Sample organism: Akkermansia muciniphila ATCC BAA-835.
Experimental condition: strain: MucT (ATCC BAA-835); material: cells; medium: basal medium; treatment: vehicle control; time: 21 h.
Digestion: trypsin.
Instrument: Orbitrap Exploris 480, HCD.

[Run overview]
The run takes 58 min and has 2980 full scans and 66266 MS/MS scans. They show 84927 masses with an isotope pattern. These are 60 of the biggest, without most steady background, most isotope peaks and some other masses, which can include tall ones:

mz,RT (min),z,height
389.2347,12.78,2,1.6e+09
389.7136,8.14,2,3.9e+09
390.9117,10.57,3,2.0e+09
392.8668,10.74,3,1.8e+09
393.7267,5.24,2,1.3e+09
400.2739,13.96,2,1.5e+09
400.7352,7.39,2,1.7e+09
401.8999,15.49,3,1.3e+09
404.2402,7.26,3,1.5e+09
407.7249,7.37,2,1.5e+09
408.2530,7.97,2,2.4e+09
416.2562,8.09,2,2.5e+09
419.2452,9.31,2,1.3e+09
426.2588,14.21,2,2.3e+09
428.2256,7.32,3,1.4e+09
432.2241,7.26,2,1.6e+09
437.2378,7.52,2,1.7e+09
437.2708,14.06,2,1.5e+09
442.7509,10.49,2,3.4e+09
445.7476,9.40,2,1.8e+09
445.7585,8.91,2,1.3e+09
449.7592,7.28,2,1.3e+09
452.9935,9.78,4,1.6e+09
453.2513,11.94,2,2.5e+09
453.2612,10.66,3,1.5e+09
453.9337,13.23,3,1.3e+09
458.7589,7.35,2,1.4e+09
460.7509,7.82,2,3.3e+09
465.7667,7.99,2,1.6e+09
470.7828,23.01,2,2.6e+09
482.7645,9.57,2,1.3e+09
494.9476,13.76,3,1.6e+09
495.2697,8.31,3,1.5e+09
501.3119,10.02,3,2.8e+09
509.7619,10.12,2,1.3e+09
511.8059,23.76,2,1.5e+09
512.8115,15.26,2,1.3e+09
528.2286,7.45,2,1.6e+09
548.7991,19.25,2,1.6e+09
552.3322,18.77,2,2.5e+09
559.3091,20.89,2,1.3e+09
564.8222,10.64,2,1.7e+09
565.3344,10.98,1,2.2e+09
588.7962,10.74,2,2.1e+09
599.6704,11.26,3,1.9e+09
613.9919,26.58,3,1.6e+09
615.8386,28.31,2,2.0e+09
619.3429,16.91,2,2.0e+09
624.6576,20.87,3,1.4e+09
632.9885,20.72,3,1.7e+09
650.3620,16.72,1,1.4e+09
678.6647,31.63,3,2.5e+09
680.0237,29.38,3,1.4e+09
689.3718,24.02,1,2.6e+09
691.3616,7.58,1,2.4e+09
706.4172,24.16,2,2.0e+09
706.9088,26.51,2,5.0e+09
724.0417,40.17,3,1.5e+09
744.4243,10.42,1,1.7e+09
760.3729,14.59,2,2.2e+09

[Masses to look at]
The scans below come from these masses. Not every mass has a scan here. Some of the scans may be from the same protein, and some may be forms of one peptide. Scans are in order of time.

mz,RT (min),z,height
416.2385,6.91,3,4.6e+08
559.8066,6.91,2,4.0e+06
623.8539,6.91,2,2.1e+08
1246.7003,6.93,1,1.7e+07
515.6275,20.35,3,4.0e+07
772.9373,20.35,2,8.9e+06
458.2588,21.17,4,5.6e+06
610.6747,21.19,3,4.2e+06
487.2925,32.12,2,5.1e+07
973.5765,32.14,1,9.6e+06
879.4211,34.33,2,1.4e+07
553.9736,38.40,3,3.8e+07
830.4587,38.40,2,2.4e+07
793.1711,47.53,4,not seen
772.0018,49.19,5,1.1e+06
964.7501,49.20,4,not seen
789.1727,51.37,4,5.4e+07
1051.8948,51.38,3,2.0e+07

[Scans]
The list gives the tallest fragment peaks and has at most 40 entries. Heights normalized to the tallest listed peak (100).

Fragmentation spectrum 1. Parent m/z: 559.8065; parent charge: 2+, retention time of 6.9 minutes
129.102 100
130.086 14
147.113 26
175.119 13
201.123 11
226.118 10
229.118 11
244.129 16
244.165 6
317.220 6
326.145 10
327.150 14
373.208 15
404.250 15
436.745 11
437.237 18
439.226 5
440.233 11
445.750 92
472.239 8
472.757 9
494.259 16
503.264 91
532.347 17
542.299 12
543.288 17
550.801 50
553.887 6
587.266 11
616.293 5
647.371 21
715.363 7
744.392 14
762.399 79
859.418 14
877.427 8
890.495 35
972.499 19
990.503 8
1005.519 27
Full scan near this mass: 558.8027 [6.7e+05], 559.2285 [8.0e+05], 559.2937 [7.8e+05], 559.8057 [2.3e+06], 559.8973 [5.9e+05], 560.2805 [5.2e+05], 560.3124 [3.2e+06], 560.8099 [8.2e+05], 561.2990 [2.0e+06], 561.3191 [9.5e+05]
Peptide call: LDKDDKSGLK
Probability correct: 99%
Source protein: Thioredoxin domain (Amuc_0147, B2ULU7)
Annotation: y_1-H2O = 129.102; y_1-NH3 = 130.086; y_1 = 147.113; a_2 = 201.123; b_2 = 229.118; int DK = 244.129; y_3 = 317.220; y_4 = 404.250; y_8-H2O^2+ = 436.745; y_8-NH3^2+ = 437.237; y_8^2+ = 445.750; b_4 = 472.239; y_9-H2O^2+ = 494.259; y_9^2+ = 503.264; y_5 = 532.347; precursor-H2O^2+ = 550.801; b_5 = 587.266; y_6 = 647.371; b_6 = 715.363; y_7-H2O = 744.392; y_7 = 762.399; b_8 = 859.418; y_8 = 890.495; b_9 = 972.499; y_9 = 1005.519

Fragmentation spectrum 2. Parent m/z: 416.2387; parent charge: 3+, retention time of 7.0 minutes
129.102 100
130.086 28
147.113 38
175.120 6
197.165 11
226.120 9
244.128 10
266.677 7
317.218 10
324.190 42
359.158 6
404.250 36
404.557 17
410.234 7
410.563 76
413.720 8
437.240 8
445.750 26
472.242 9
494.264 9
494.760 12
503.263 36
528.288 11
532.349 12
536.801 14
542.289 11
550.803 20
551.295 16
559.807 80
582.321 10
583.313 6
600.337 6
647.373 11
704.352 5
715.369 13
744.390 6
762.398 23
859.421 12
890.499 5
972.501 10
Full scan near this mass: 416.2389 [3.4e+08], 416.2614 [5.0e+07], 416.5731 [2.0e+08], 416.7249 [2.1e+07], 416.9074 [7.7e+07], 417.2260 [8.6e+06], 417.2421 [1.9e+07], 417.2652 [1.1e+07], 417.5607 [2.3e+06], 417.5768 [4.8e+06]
Compared with scan 1, this peptide measures about 128.10 Da heavier. The peaks in common include scan 1's y_3, y_4, y_5, y_6, y_7, y_8, y_8^2+ and y_9^2+. Moved by the same mass: that scan's b_4 to 600.337 (b_5 here), b_5 to 715.369 (b_6 here).
Peptide call: KLDKDDKSGLK
Probability correct: 99%
Source protein: Thioredoxin domain (Amuc_0147, B2ULU7)
Annotation: y_1-H2O = 129.102; y_1-NH3 = 130.086; y_1 = 147.113; int DK = 244.128; y_5^2+ = 266.677; y_3 = 317.218; y_6^2+ = 324.190; int DKD = 359.158; y_4 = 404.250; precursor-H2O^3+ = 410.234; precursor-NH3^3+ = 410.563; b_7-NH3^2+ = 413.720; y_8-NH3^2+ = 437.240; y_8^2+ = 445.750; int LDKD = 472.242; b_9^2+ = 494.264; y_9^2+ = 503.263; y_5 = 532.349; b_10-NH3^2+ = 542.289; b_10^2+ = 550.803; y_10-NH3^2+ = 551.295; y_10^2+ = 559.807; b_5-H2O = 582.321; b_5-NH3 = 583.313; b_5 = 600.337; y_6 = 647.373; b_6 = 715.369; y_7-H2O = 744.390; y_7 = 762.398; y_8 = 890.499

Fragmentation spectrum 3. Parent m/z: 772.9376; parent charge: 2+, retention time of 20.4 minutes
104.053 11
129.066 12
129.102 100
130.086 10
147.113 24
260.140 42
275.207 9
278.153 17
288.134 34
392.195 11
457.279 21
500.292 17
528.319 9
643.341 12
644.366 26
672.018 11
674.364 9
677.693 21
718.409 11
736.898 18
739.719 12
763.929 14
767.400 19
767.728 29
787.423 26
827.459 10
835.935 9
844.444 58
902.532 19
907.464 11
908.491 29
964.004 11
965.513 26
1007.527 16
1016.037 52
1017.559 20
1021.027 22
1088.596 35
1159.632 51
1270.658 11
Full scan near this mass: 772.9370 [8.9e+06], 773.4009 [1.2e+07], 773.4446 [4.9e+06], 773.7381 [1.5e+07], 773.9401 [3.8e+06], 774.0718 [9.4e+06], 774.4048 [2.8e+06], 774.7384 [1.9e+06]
Peptide call: SGLKAADALSDQLKK
Probability correct: 99%
Source protein: Thioredoxin domain (Amuc_0147, B2ULU7)
Annotation: y_1-H2O = 129.102; y_1-NH3 = 130.086; y_1 = 147.113; y_2 = 275.207; b_5 = 457.279; b_6 = 528.319; b_7 = 643.341; y_12^2+ = 644.366; y_6 = 718.409; precursor-H2O^2+ = 763.929; b_9 = 827.459; y_8 = 902.532; y_9 = 1017.559; y_10 = 1088.596; y_11 = 1159.632; b_13 = 1270.658

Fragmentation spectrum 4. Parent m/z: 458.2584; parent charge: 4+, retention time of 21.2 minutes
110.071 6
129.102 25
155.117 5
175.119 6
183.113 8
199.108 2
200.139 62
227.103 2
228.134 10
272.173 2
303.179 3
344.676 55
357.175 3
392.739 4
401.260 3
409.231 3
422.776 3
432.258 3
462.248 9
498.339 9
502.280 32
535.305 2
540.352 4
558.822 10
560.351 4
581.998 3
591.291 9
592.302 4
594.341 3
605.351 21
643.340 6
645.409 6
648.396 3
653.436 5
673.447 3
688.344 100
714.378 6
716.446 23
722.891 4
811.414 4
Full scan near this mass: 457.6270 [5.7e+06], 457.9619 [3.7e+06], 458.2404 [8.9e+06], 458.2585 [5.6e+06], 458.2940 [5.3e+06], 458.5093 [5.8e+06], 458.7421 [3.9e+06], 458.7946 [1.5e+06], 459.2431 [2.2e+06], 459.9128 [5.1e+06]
Relative to scan 3, the neutral mass is about 285.14 Da heavier. The peaks in common include scan 3's b_7. Moved by the same mass: that scan's y_1 to 432.258 (y_3 here), y_2 to 560.351 (y_4 here).
Peptide call: SGLKAADALSDQLKKER
Probability correct: 99%
Source protein: Thioredoxin domain (Amuc_0147, B2ULU7)
Annotation: y_1 = 175.119; y_6-NH3^2+ = 392.739; y_3 = 432.258; y_8^2+ = 502.280; y_9^2+ = 558.822; y_4 = 560.351; y_10^2+ = 594.341; b_7 = 643.340; b_8 = 714.378; y_13^2+ = 722.891
Probable second peptide in the scan: VAKLQILPVHPR (3+), giving y_2 = 272.173; y_3 = 409.231; b_5 = 540.352; y_5 = 605.351; b_6 = 653.436

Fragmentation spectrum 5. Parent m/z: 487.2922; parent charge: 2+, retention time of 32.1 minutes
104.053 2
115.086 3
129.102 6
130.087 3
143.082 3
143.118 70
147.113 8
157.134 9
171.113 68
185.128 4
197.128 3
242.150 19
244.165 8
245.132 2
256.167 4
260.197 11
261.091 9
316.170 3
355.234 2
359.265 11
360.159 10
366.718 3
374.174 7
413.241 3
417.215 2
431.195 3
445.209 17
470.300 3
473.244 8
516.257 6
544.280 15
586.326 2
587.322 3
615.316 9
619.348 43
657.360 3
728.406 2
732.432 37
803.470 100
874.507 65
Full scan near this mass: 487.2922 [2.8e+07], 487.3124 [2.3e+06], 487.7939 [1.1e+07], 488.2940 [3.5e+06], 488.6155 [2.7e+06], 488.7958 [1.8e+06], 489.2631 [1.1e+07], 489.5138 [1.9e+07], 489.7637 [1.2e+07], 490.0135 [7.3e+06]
Peptide call: VAALMEVLK
Probability correct: 99%
Source protein: Thioredoxin domain (Amuc_0147, B2ULU7)
Annotation: imm M = 104.053; int AA-CO = 115.086; y_1-H2O = 129.102; y_1-NH3 = 130.087; int AA = 143.082; a_2 = 143.118; y_1 = 147.113; int AL-CO = 157.134; b_2 = 171.113; int AL = 185.128; b_3 = 242.150; int LM = 245.132; int AAL = 256.167; y_2 = 260.197; int ME = 261.091; int ALM = 316.170; b_4 = 355.234; y_3 = 359.265; int MEV = 360.159; y_6^2+ = 366.718; int LME = 374.174; int ALME = 445.209; y_4-H2O = 470.300; int LMEV = 473.244; a_6 = 587.322; b_6 = 615.316; y_5 = 619.348; y_6 = 732.432; y_7 = 803.470; y_8 = 874.507

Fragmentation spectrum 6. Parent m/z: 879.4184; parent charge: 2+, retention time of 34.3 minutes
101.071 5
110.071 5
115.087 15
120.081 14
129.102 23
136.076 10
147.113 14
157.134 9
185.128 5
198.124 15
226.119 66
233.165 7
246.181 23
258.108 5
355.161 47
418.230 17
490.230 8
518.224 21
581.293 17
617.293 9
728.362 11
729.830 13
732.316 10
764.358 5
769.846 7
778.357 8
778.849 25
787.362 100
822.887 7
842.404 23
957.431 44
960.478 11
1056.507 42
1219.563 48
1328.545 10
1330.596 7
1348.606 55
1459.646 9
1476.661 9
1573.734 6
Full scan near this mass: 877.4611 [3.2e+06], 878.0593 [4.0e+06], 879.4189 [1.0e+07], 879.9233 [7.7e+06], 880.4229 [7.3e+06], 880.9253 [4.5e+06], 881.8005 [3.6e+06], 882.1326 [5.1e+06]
Peptide call: LAPQEYVDNFYGDVK
Probability correct: 90%
Source protein: Thioredoxin domain (Amuc_0147, B2ULU7)
Annotation: imm Q = 101.071; imm F = 120.081; y_1-H2O = 129.102; imm Y = 136.076; y_1 = 147.113; a_2 = 157.134; b_2 = 185.128; int PQ-CO = 198.124; int PQ = 226.119; y_2 = 246.181; int QE = 258.108; int PQE = 355.161; y_4 = 418.230; int PQEY = 518.224; y_5 = 581.293; int PQEYV = 617.293; y_6 = 728.362; y_12-H2O^2+ = 729.830; int PQEYVD = 732.316; y_13-H2O^2+ = 778.357; y_13-NH3^2+ = 778.849; y_13^2+ = 787.362; y_14^2+ = 822.887; y_7 = 842.404; y_8 = 957.431; y_9 = 1056.507; y_10 = 1219.563; y_11-H2O = 1330.596; y_11 = 1348.606; y_12-NH3 = 1459.646; y_12 = 1476.661

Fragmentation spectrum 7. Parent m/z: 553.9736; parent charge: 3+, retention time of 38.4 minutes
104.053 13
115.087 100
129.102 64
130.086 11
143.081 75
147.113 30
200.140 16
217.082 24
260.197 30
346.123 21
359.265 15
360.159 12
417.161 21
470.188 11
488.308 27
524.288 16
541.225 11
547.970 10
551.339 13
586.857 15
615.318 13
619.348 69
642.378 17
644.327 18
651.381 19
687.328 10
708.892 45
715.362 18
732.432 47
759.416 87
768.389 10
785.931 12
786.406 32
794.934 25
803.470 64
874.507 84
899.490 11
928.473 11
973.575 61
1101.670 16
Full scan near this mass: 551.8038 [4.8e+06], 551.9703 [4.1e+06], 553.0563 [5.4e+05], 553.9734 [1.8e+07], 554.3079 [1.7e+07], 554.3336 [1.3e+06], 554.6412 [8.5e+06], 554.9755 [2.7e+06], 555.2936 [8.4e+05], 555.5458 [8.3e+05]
Relative to scan 5, the neutral mass is about 686.33 Da heavier. Recurring here: that scan's y_1, y_2, y_3, y_5, y_6, y_7 and y_8. Moved by the same mass: that scan's b_3 to 928.473 (b_10 here).
Peptide call: AATDEAKVAALMEVLK
Probability correct: 99%
Source protein: Thioredoxin domain (Amuc_0147, B2ULU7)
Annotation: imm M = 104.053; a_2 = 115.087; y_1-H2O = 129.102; y_1-NH3 = 130.086; b_2 = 143.081; y_1 = 147.113; int AK = 200.140; int TD = 217.082; y_2 = 260.197; int TDE = 346.123; y_3 = 359.265; int MEV = 360.159; int ATDE = 417.161; b_5-H2O = 470.188; y_4 = 488.308; b_6-H2O = 541.225; precursor-H2O^3+ = 547.970; y_10^2+ = 551.339; y_11^2+ = 586.857; y_5 = 619.348; y_12-H2O^2+ = 642.378; y_12^2+ = 651.381; b_7 = 687.328; y_13^2+ = 708.892; y_6 = 732.432; y_14^2+ = 759.416; b_8-H2O = 768.389; y_15-H2O^2+ = 785.931; b_8 = 786.406; y_15^2+ = 794.934; y_7 = 803.470; y_8 = 874.507; b_10 = 928.473; y_9 = 973.575; y_10 = 1101.670

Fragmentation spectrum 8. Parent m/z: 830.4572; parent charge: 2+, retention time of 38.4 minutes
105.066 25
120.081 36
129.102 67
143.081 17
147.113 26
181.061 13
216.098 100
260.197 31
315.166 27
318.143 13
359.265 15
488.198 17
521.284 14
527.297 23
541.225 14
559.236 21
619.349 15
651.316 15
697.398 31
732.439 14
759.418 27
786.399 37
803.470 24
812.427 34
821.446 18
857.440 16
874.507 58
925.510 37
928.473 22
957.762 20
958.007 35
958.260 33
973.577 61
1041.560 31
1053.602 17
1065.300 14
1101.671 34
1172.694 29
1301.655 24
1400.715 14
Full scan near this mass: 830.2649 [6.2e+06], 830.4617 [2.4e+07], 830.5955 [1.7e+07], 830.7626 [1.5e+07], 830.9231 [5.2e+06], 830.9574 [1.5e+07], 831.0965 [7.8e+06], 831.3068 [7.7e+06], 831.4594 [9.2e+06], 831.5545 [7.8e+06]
The same neutral mass as scan 7, in a different charge state and at about the same time. Shared peaks include scan 7's y_3, y_5, y_6, y_7, y_8, y_9, y_10 and y_14^2+.
Peptide call: AATDEAKVAALMEVLK
Probability correct: 99%
Source protein: Thioredoxin domain (Amuc_0147, B2ULU7)
Annotation: y_1-H2O = 129.102; b_2 = 143.081; y_1 = 147.113; y_2 = 260.197; y_3 = 359.265; b_5 = 488.198; b_11^2+ = 521.284; b_6-H2O = 541.225; b_6 = 559.236; y_5 = 619.349; y_6 = 732.439; y_14^2+ = 759.418; b_8 = 786.399; y_7 = 803.470; precursor-H2O^2+ = 821.446; b_9 = 857.440; y_8 = 874.507; b_10 = 928.473; y_9 = 973.577; b_11 = 1041.560; y_10 = 1101.671; b_14 = 1400.715

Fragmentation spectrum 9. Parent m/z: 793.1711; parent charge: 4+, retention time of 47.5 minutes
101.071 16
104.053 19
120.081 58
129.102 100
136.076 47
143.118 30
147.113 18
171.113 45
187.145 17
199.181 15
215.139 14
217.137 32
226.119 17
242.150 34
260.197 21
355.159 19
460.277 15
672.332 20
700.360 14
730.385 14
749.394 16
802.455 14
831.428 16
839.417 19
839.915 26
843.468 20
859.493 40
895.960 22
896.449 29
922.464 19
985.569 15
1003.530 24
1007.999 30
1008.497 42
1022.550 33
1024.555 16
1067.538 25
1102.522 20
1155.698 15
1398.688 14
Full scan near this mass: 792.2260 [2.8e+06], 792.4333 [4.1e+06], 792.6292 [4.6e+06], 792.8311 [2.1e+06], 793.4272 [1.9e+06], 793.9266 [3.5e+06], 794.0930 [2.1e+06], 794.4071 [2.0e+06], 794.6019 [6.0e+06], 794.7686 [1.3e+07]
Compared with scan 5, the neutral mass is about 2196.09 Da heavier. Shared peaks include that scan's b_2, b_3, y_1 and y_2.
Peptide call: VAALM(+15.99)EVLKLAPQEYVDNFYGDVKAEIK
Probability correct: 90%
Source protein: Thioredoxin domain (Amuc_0147, B2ULU7)
Annotation: imm Q = 101.071; imm M = 104.053; imm F = 120.081; y_1-H2O = 129.102; imm Y = 136.076; a_2 = 143.118; y_1 = 147.113; b_2 = 171.113; int PQ = 226.119; b_3 = 242.150; y_2 = 260.197; int PQE = 355.159; y_4 = 460.277; y_17^3+ = 672.332; b_7 = 730.385; y_13^2+ = 749.394; y_7 = 802.455; b_8 = 843.468; y_8 = 859.493; y_17^2+ = 1007.999; y_17^2+ iso1 = 1008.497; y_9 = 1022.550; b_11 = 1155.698; y_12 = 1398.688

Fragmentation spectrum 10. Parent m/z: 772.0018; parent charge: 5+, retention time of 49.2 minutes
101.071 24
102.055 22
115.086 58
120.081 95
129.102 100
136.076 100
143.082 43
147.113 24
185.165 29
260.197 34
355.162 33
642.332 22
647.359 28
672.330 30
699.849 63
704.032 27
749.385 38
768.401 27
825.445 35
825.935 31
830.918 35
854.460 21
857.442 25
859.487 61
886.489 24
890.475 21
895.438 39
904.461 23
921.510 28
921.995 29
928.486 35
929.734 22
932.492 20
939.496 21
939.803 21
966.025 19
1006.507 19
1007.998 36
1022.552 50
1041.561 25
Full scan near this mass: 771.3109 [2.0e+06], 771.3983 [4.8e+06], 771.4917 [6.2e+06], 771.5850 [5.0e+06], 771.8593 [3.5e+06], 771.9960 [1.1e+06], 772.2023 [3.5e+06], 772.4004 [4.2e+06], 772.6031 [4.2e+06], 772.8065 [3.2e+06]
Compared with scan 9, the neutral mass is about 686.32 Da heavier. Recurring here: that scan's y_1, y_2, y_8, y_9, y_13^2+, y_17^2+ and y_17^3+. Moved by the same mass: scan 9's b_2 to 857.442 (b_9 here), b_3 to 928.486 (b_10 here).
Peptide call: AATDEAKVAALM(+15.99)EVLKLAPQEYVDNFYGDVKAEIK
Probability correct: 90%
Source protein: Thioredoxin domain (Amuc_0147, B2ULU7)
Annotation: imm Q = 101.071; imm E = 102.055; a_2 = 115.086; imm F = 120.081; y_1-H2O = 129.102; imm Y = 136.076; b_2 = 143.082; y_1 = 147.113; y_2 = 260.197; int PQE = 355.162; y_11^2+ = 642.332; y_17^3+ = 672.330; y_12^2+ = 699.849; y_13^2+ = 749.385; precursor-H2O^5+ = 768.401; y_14^2+ = 830.918; b_9 = 857.442; y_8 = 859.487; y_15^2+ = 895.438; b_18^2+ = 921.510; b_10 = 928.486; y_17^2+ = 1007.998; y_9 = 1022.552; b_11 = 1041.561

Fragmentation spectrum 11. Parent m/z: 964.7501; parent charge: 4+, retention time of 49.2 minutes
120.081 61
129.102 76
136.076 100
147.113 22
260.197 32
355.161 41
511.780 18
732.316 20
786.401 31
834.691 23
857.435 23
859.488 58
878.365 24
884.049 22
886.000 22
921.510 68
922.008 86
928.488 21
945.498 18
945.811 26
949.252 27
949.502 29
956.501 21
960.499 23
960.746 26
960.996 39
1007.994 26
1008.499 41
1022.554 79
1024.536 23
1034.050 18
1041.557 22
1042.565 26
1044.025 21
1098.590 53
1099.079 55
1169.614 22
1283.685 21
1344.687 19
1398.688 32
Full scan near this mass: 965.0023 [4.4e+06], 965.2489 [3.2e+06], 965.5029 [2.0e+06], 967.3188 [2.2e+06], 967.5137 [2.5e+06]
Same neutral mass as scan 10, at another charge and at about the same time. Shared peaks include that scan's b_10, b_11, b_18^2+, y_1, y_2, y_8, y_9 and y_17^2+.
Peptide call: AATDEAKVAALM(+15.99)EVLKLAPQEYVDNFYGDVKAEIK
Probability correct: 90%
Source protein: Thioredoxin domain (Amuc_0147, B2ULU7)
Annotation: imm F = 120.081; y_1-H2O = 129.102; imm Y = 136.076; y_1 = 147.113; y_2 = 260.197; int PQE = 355.161; y_9^2+ = 511.780; int PQEYVD = 732.316; b_8 = 786.401; b_9 = 857.435; y_8 = 859.488; b_17^2+ = 886.000; b_18^2+ = 921.510; b_18^2+ iso1 = 922.008; b_10 = 928.488; b_26^3+ = 945.498; precursor-NH3^4+ = 960.499; precursor-NH3^4+ iso1 = 960.746; precursor-NH3^4+ iso2 = 960.996; y_17^2+ = 1007.994; y_17^2+ iso1 = 1008.499; y_9 = 1022.554; b_11-NH3 = 1024.536; b_20^2+ = 1034.050; b_11 = 1041.557; b_11 iso1 = 1042.565; b_21^2+ = 1098.590; y_10 = 1169.614; y_11 = 1283.685; y_12 = 1398.688

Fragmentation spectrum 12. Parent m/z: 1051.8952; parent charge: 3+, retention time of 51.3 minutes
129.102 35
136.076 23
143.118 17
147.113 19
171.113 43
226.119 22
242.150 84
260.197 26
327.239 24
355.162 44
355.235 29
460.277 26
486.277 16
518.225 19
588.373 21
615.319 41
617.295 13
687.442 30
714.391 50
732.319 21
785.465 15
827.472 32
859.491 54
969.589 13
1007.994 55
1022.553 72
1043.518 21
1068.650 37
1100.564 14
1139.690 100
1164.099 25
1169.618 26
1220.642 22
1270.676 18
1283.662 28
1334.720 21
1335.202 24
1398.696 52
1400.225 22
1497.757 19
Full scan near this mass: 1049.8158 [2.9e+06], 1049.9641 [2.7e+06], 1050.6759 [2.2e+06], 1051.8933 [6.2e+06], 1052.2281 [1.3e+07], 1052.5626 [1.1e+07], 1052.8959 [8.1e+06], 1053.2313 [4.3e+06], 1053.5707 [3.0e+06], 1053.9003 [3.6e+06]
Against scan 9, the neutral mass is about 15.99 Da lighter. The peaks in common include that scan's b_3, y_1, y_2, y_4, y_8, y_9, y_12 and y_17^2+. Moved by the same mass: that scan's b_7 to 714.391, b_8 to 827.472, b_11 to 1139.690.
Peptide call: VAALMEVLKLAPQEYVDNFYGDVKAEIK
Probability correct: 99%
Source protein: Thioredoxin domain (Amuc_0147, B2ULU7)
Annotation: y_1-H2O = 129.102; imm Y = 136.076; a_2 = 143.118; y_1 = 147.113; b_2 = 171.113; int PQ = 226.119; b_3 = 242.150; y_2 = 260.197; a_4 = 327.239; int PQE = 355.162; b_4 = 355.235; y_4 = 460.277; b_5 = 486.277; int PQEY = 518.225; y_5 = 588.373; b_6 = 615.319; int PQEYV = 617.295; y_6 = 687.442; b_7 = 714.391; int PQEYVD = 732.319; b_8 = 827.472; y_8 = 859.491; y_17^2+ = 1007.994; y_9 = 1022.553; y_18^2+ = 1043.518; b_10 = 1068.650; b_11 = 1139.690; y_20^2+ = 1164.099; y_10 = 1169.618; y_21^2+ = 1220.642; y_11 = 1283.662; y_12 = 1398.696; y_24^2+ = 1400.225; y_13 = 1497.757

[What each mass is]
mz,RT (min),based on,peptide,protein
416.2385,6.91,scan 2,KLDKDDKSGLK,Thioredoxin domain (B2ULU7)
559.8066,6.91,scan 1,LDKDDKSGLK,Thioredoxin domain (B2ULU7)
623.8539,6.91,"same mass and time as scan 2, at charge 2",KLDKDDKSGLK,Thioredoxin domain (B2ULU7)
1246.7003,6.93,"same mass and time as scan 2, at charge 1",KLDKDDKSGLK,Thioredoxin domain (B2ULU7)
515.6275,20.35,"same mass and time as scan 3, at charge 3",SGLKAADALSDQLKK,Thioredoxin domain (B2ULU7)
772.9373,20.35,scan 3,SGLKAADALSDQLKK,Thioredoxin domain (B2ULU7)
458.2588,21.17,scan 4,SGLKAADALSDQLKKER,Thioredoxin domain (B2ULU7)
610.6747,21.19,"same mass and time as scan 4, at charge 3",SGLKAADALSDQLKKER,Thioredoxin domain (B2ULU7)
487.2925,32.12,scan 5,VAALMEVLK,Thioredoxin domain (B2ULU7)
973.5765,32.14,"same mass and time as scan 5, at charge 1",VAALMEVLK,Thioredoxin domain (B2ULU7)
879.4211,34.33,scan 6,LAPQEYVDNFYGDVK,Thioredoxin domain (B2ULU7)
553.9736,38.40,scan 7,AATDEAKVAALMEVLK,Thioredoxin domain (B2ULU7)
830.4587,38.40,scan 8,AATDEAKVAALMEVLK,Thioredoxin domain (B2ULU7)
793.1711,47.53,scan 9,VAALM(+15.99)EVLKLAPQEYVDNFYGDVKAEIK,Thioredoxin domain (B2ULU7)
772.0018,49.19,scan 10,AATDEAKVAALM(+15.99)EVLKLAPQEYVDNFYGDVKAEIK,Thioredoxin domain (B2ULU7)
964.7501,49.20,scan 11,AATDEAKVAALM(+15.99)EVLKLAPQEYVDNFYGDVKAEIK,Thioredoxin domain (B2ULU7)
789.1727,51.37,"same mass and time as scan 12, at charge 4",VAALMEVLKLAPQEYVDNFYGDVKAEIK,Thioredoxin domain (B2ULU7)
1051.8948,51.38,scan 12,VAALMEVLKLAPQEYVDNFYGDVKAEIK,Thioredoxin domain (B2ULU7)

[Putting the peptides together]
- Scans 1, 2, 3, 4, 5, 6, 7, 8, 9, 10, 11 and 12: 9 peptides of Thioredoxin domain (Amuc_0147, B2ULU7). These scans cover residues 157-215 of its 321 residues.